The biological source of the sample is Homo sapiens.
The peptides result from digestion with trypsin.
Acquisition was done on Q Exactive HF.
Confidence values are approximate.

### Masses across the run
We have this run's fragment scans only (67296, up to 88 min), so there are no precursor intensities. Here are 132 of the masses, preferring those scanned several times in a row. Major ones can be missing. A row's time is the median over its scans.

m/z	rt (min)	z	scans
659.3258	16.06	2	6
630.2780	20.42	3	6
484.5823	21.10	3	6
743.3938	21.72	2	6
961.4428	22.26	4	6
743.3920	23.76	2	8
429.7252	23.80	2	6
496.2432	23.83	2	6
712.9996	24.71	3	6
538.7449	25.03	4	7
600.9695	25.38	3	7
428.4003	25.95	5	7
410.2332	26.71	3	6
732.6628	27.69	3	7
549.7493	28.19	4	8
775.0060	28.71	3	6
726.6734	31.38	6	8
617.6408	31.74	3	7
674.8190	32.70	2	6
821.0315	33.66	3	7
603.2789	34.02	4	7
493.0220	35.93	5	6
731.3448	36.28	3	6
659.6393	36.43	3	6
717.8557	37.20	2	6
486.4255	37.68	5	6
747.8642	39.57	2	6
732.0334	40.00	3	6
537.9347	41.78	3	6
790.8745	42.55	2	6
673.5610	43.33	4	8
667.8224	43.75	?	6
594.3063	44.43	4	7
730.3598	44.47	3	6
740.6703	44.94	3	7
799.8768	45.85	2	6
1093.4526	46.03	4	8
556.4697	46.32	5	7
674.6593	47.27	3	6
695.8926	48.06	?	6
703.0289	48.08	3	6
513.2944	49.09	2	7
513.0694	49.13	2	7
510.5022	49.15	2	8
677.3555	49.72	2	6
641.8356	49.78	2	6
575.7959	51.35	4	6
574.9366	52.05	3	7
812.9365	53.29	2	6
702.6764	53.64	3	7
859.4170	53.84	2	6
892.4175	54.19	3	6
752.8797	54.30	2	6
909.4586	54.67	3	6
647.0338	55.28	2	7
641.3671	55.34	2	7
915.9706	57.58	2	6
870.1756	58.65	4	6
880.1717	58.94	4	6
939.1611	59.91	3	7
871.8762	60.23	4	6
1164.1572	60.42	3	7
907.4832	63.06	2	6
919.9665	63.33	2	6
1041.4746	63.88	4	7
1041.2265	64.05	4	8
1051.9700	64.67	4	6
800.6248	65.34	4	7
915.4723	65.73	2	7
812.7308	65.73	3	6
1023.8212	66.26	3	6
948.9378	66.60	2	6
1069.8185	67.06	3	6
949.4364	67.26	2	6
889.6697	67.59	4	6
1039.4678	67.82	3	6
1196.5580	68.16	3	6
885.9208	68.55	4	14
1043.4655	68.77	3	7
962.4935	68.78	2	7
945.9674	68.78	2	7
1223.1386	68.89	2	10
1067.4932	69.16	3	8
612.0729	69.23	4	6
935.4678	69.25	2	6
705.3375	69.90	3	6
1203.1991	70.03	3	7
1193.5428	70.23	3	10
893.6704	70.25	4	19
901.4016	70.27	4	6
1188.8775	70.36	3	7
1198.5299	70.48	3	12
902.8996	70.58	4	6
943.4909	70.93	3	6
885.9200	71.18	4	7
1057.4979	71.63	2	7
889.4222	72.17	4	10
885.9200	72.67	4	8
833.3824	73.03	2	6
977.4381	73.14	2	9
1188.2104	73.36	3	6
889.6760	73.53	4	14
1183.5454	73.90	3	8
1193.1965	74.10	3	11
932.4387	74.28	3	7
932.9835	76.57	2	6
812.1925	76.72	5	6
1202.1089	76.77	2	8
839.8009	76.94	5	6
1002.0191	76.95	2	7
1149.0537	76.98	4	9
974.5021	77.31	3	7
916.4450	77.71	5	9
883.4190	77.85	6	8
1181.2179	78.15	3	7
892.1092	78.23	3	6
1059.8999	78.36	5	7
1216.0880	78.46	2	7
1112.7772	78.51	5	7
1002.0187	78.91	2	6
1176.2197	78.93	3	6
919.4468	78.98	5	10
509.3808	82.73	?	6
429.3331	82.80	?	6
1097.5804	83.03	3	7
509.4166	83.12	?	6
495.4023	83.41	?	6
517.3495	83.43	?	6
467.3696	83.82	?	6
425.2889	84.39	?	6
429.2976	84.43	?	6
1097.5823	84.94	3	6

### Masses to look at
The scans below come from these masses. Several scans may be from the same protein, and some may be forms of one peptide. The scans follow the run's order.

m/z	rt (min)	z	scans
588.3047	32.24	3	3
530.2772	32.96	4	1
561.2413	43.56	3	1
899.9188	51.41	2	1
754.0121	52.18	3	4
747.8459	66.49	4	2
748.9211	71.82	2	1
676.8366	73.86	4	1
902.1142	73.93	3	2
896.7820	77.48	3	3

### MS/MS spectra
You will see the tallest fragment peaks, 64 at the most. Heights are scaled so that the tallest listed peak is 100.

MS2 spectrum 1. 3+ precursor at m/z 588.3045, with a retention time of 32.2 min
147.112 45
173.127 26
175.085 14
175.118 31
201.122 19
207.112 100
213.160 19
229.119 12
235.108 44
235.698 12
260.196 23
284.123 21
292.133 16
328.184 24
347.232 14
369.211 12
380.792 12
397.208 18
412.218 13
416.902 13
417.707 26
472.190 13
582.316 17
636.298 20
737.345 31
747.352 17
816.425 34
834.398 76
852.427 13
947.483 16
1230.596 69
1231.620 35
Ions assigned: 147.11 y1; 260.20 y2; 347.23 y3; 636.30 y5; 737.35 y6; 834.40 y7; 417.71 y7^2; 947.48 y8; 1230.60 y11; 235.11 b2; 292.13 b3; 816.43 b8; 207.11 a2; 173.13 internal SL-CO; 201.12 internal SL; 284.12 internal PGE; 397.21 internal PGEL; 412.22 internal KPGE
Best hit: YAGLKPGELPTC[Carbamidomethyl]ESLK
Confidence: firm, 99%

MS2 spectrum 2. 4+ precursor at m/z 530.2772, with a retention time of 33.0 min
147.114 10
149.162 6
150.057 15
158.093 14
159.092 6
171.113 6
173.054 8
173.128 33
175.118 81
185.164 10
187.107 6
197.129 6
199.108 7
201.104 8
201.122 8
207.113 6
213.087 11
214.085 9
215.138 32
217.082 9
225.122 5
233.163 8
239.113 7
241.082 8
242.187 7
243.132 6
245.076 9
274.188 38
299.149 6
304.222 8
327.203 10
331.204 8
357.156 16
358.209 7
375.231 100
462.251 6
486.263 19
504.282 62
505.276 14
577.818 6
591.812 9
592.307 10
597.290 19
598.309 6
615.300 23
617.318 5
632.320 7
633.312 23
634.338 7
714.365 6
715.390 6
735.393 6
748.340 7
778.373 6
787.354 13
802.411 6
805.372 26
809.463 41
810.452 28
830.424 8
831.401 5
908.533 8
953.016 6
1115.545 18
Ions assigned: 175.12 y1; 274.19 y2; 375.23 y3; 504.28 y4; 633.31 y5; 748.34 y6; 805.37 y7; 597.29 y10^2; 243.13 b2; 158.09 y1-NH3; 358.21 y3-NH3; 486.26 y4-H2O; 615.30 y5-H2O; 787.35 y7-H2O; 225.12 b2-H2O; 591.81 b10-H2O^2; 592.31 b10-NH3^2; 215.14 a2; 171.11 internal LG; 173.05 internal GD; 173.13 internal TV-CO; 199.11 internal PT; 201.12 internal TV; 217.08 internal DE-CO; 242.19 internal LK; 245.08 internal DE; 327.20 internal KPT; 357.16 internal PMQ
Best hit: ELKPTKPMQFLGDEETVR
Confidence: firm, 99%

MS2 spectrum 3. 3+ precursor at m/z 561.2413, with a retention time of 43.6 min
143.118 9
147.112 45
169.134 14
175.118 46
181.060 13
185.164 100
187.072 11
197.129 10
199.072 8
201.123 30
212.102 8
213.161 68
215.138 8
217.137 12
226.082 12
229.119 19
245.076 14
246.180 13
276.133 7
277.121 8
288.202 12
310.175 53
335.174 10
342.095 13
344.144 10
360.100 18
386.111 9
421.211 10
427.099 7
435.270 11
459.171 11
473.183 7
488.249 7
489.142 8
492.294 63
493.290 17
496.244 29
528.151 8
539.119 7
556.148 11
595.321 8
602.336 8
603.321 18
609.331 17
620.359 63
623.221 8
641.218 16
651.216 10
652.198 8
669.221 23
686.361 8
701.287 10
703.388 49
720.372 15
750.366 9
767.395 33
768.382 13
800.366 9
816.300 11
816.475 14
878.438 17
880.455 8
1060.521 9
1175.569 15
Ions assigned: 147.11 y1; 310.18 y2; 496.24 y4; 609.33 y5; 556.15 b4; 669.22 b5; 816.30 b6; 421.21 y3-H2O; 720.37 y6-NH3; 226.08 b2-NH3; 386.11 b3-NH3; 539.12 b4-NH3; 651.22 b5-H2O; 652.20 b5-NH3; 528.15 a4
Best hit: QNC[Carbamidomethyl]ELFEQLGEYK with an aluminium ion in place of three protons (+23.958 Da); the site is not settled
Confidence: good, 90%

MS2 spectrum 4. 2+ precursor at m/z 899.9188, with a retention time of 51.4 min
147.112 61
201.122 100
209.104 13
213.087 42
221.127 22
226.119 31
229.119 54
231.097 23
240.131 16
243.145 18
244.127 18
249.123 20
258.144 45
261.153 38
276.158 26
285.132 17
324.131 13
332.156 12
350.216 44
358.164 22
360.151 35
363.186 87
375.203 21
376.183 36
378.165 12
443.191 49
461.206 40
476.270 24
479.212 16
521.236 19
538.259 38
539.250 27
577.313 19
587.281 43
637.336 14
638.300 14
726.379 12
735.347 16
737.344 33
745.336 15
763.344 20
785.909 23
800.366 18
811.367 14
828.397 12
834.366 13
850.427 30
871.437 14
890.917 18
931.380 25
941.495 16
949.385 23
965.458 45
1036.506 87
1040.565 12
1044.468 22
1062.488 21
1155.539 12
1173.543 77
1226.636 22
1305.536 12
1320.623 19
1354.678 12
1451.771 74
Ions assigned: 147.11 y1; 276.16 y2; 363.19 y3; 476.27 y4; 577.31 y5; 737.34 y6; 850.43 y7; 965.46 y8; 1036.51 y9; 1173.54 y10; 587.28 y10^2; 1320.62 y11; 231.10 b2; 378.17 b3; 479.21 b4; 763.34 b6; 834.37 b7; 1062.49 b9; 258.14 y2-H2O; 1155.54 y10-H2O; 213.09 b2-H2O; 360.15 b3-H2O; 461.21 b4-H2O; 745.34 b6-H2O; 1044.47 b9-H2O; 735.35 a6; 890.92 precursor-H2O^2; 201.12 internal LS; 209.10 internal HA; 221.13 internal TF-CO; 229.12 internal DI; 249.12 internal TF; 285.13 internal FH; 324.13 internal HAD
Best hit: ETFTFHADIC[Carbamidomethyl]TLSEK
Confidence: firm, 99%

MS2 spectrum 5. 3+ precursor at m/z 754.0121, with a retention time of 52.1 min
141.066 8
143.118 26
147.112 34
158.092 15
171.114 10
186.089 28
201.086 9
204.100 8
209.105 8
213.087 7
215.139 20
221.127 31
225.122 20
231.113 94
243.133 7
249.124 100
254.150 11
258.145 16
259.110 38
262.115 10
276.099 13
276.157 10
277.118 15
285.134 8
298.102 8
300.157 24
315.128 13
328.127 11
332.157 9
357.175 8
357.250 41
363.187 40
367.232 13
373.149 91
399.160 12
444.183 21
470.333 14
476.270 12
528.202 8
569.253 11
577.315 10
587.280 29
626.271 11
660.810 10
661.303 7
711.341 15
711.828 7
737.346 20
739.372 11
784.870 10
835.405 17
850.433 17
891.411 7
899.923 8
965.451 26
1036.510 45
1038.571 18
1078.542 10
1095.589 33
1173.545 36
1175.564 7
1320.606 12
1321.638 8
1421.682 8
Compared with scan 4, this peptide measures about 461.19 Da heavier. Recurring here: scan 4's y5, y6, y7, y8, y9, y10, y10^2 and y11.
Ions assigned: 147.11 y1; 276.16 y2; 363.19 y3; 476.27 y4; 577.32 y5; 737.35 y6; 850.43 y7; 965.45 y8; 1036.51 y9; 1173.55 y10; 587.28 y10^2; 1320.61 y11; 660.81 y11^2; 1421.68 y12; 711.34 y12^2; 784.87 y13^2; 835.41 y14^2; 899.92 y15^2; 277.12 b2; 258.15 y2-H2O; 891.41 y15-NH3^2; 259.11 b2-H2O; 373.15 b3-H2O; 444.18 b4-H2O; 249.12 a2; 201.09 internal AE; 215.14 internal TL; 285.13 internal FH; 300.16 internal ADI; 315.13 internal NAE
Best hit: EFNAETFTFHADIC[Carbamidomethyl]TLSEK
Confidence: firm, 99%

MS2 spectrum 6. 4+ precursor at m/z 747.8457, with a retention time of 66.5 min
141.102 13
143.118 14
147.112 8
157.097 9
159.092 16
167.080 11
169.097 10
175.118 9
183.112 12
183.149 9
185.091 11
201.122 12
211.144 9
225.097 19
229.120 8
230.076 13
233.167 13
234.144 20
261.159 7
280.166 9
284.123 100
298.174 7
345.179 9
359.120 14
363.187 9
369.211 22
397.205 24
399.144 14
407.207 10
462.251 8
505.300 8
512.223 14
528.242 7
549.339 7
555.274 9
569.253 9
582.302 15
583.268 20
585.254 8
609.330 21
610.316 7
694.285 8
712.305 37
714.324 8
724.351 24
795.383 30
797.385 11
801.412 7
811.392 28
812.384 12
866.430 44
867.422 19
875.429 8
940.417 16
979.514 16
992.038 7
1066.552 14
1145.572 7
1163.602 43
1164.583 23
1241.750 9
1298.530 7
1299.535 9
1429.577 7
Ions assigned: 147.11 y1; 234.14 y2; 363.19 y3; 462.25 y4; 609.33 y5; 724.35 y6; 795.38 y7; 866.43 y8; 979.51 y9; 1066.55 y10; 1163.60 y11; 582.30 y11^2; 225.10 b2; 399.14 b3; 512.22 b4; 583.27 b5; 712.31 b6; 811.39 b7; 940.42 b8; 585.25 b10^2; 1298.53 b11; 1429.58 b12; 345.18 y3-H2O; 1145.57 y11-H2O; 694.29 b6-H2O; 555.27 a5; 141.10 internal PA-CO; 157.10 internal PS-CO; 167.08 internal PS-H2O; 169.10 internal PA; 183.11 internal SL-H2O; 183.15 internal LP-CO; 185.09 internal PS; 201.12 internal SL; 211.14 internal LP; 229.12 internal EV; 230.08 internal ND; 280.17 internal LPS-H2O; 284.12 internal PAD; 298.17 internal LPS; 359.12 internal END; 369.21 internal PSLA; 397.21 internal PADL; 1299.54 b11+i
Best hit: SHC[Propionamide]IAEVENDEMPADLPSLAADFVESK
Confidence: good, 90%

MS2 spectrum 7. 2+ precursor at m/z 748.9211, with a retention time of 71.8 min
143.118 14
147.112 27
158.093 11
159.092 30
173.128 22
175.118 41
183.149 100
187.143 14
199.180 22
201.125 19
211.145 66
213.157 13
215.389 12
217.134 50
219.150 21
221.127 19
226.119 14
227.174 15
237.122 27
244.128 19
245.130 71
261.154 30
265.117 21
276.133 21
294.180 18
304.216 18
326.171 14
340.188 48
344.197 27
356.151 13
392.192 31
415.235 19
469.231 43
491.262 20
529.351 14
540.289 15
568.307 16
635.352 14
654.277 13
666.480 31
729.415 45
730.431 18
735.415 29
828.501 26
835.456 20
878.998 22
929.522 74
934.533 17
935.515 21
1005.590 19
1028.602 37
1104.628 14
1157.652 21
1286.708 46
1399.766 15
Ions assigned: 175.12 y1; 529.35 y5; 729.42 y7; 828.50 y8; 1028.60 y10; 1157.65 y11; 1286.71 y12; 1399.77 y13; 211.15 b2; 340.19 b3; 469.23 b4; 568.31 b5; 158.09 y1-NH3; 183.15 a2
Best hit: PLEEVTVAEVLAAR
Confidence: firm, 99%

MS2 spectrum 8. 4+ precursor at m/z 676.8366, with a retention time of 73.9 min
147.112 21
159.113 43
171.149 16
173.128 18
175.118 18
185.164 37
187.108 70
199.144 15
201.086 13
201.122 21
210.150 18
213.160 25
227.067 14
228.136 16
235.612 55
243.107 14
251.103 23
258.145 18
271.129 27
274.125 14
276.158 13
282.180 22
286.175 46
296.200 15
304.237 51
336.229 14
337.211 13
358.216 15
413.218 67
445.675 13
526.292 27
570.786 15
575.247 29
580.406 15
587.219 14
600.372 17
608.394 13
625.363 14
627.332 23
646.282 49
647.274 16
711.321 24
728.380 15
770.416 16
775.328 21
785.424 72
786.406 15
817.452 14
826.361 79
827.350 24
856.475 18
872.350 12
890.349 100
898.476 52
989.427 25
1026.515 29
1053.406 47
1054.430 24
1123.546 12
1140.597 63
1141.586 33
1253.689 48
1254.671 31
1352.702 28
Ions assigned: 147.11 y1; 276.16 y2; 413.22 y3; 526.29 y4; 625.36 y5; 898.48 y7; 1140.60 y9; 570.79 y9^2; 1253.69 y10; 627.33 y10^2; 575.25 b4; 646.28 b5; 775.33 b6; 890.35 b7; 445.68 b7^2; 1053.41 b8; 258.15 y2-H2O; 1123.55 y9-NH3; 817.45 y14-H2O^2; 711.32 b6-CH4SO; 872.35 b7-H2O; 286.18 internal SVV
Best hit: R[Methyl]M[Oxidation]PC[Carbamidomethyl]AEDYLSVVLNQLC[Carbamidomethyl]VLHEK
Confidence: good, 85%

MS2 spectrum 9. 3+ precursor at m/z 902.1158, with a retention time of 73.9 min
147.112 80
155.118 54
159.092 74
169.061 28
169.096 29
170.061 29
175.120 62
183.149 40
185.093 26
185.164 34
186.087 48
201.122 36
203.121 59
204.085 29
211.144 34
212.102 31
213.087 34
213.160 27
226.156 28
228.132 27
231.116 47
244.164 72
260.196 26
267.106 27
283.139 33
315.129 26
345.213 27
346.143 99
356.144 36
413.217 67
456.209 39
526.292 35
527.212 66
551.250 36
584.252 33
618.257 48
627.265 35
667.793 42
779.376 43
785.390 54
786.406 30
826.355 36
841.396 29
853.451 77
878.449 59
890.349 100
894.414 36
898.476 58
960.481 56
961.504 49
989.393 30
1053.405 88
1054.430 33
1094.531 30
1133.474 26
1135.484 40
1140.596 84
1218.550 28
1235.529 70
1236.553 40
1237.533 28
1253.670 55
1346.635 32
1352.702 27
Ions assigned: 147.11 y1; 413.22 y3; 526.29 y4; 785.39 y6; 898.48 y7; 1140.60 y9; 1253.67 y10; 890.35 b7; 1053.41 b8; 527.21 b8^2; 627.27 b10^2; 960.48 b16^2; 315.13 b5-NH3^2; 826.36 b7-CH4SO; 1235.53 b10-H2O; 618.26 b10-H2O^2; 667.79 b11-H2O^2
Best hit: RM[Oxidation]PC[Propionamide]AEDYLSVVLNQLC[Carbamidomethyl]VLHEK
Confidence: speculative, 35%

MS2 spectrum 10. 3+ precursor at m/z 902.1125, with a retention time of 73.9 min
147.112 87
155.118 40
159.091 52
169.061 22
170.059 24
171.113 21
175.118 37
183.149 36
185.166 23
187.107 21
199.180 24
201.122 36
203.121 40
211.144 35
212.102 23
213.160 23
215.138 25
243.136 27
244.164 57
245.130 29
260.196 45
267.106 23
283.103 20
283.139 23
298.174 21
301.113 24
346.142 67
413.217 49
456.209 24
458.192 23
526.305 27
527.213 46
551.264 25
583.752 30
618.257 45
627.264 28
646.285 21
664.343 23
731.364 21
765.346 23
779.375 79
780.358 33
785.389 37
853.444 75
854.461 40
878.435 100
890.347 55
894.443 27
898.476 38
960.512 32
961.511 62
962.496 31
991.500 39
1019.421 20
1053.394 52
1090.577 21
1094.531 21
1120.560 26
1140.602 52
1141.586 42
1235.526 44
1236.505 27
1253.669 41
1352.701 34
Same neutral mass as scan 8, in a different charge state and at about the same time. Shared peaks include scan 8's b7, b8, y1, y3, y4, y7, y9 and y10.
Ions assigned: 147.11 y1; 413.22 y3; 526.31 y4; 785.39 y6; 898.48 y7; 1140.60 y9; 1253.67 y10; 646.29 b5; 890.35 b7; 1053.39 b8; 527.21 b8^2; 583.75 b9^2; 627.26 b10^2; 1235.53 b10-H2O; 1236.51 b10-NH3; 618.26 b10-H2O^2
Best hit: R[Methyl]M[Oxidation]PC[Carbamidomethyl]AEDYLSVVLNQLC[Carbamidomethyl]VLHEK
Confidence: fair, 65%
Could also be: RM[Oxidation]PC[Carbamidomethyl]AE[Methyl]DYLSVVLNQLC[Carbamidomethyl]VLHEK [speculative, 10%]; RM[Oxidation]PC[Carbamidomethyl]AED[Methyl]YLSVVLNQLC[Carbamidomethyl]VLHEK [speculative, 10%]
The site of the modification is ambiguous.

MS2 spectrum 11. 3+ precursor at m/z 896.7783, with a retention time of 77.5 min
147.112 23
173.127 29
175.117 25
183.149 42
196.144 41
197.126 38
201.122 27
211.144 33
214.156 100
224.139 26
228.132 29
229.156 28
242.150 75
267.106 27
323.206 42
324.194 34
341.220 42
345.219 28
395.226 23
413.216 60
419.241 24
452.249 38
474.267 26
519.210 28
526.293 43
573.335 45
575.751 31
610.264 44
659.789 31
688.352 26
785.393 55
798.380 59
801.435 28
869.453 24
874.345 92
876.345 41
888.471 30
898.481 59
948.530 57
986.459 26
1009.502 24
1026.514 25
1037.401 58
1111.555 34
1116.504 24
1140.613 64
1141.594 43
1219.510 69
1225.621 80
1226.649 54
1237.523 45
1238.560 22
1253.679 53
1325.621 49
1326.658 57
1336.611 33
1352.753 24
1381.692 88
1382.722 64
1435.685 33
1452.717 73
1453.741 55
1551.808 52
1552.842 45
Ions assigned: 147.11 y1; 413.22 y3; 526.29 y4; 785.39 y6; 898.48 y7; 1253.68 y10; 1352.75 y11; 874.35 b7; 1037.40 b8; 519.21 b8^2; 575.75 b9^2; 1237.52 b10; 1336.61 b11; 1435.69 b12; 1009.50 y8-NH3; 1219.51 b10-H2O; 610.26 b10-H2O^2; 659.79 b11-H2O^2
Best hit: RMPC[Carbamidomethyl]AED[Methyl]YLSVVLNQLC[Carbamidomethyl]VLHEK
Confidence: speculative, 35%
Could also be: RMPC[Carbamidomethyl]AE[Methyl]DYLSVVLNQLC[Carbamidomethyl]VLHEK [speculative, 35%]; R[Methyl]MPC[Carbamidomethyl]AEDYLSVVLNQLC[Carbamidomethyl]VLHEK [speculative, 20%]
The site of the modification is ambiguous.

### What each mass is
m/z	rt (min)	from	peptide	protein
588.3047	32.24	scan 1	YAGLKPGELPTC[Carbamidomethyl]ESLK	PGAM2
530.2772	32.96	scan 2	ELKPTKPMQFLGDEETVR	PGAM2
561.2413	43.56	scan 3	QNC[Carbamidomethyl]ELFEQLGEYK and an aluminium ion in place of three protons (+23.958 Da), position not fixed by the fragments	ALB
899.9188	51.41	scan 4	ETFTFHADIC[Carbamidomethyl]TLSEK	ALB
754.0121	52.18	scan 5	EFNAETFTFHADIC[Carbamidomethyl]TLSEK	ALB
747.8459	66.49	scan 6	SHC[Propionamide]IAEVENDEMPADLPSLAADFVESK	ALB
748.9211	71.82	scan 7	PLEEVTVAEVLAAR	ARSA
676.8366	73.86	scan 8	R[Methyl]M[Oxidation]PC[Carbamidomethyl]AEDYLSVVLNQLC[Carbamidomethyl]VLHEK	ALB
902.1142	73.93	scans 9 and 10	R[Methyl]M[Oxidation]PC[Carbamidomethyl]AEDYLSVVLNQLC[Carbamidomethyl]VLHEK (site uncertain)	ALB
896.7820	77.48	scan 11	RMPC[Carbamidomethyl]AED[Methyl]YLSVVLNQLC[Carbamidomethyl]VLHEK (site uncertain)	ALB

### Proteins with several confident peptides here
- Scans 1 and 2: 2 peptides of Phosphoglycerate mutase 2 (PGAM2, P15259). These scans cover residues 142-157 and 223-240 of its 253 residues.
- Scans 3, 4, 5, 6, 8, 10 and 11: 5 peptides of Albumin (ALB, P02768). These scans cover residues 311-337, 414-426, 469-490 and 525-543 of its 609 residues. Scan 9 may belong here too.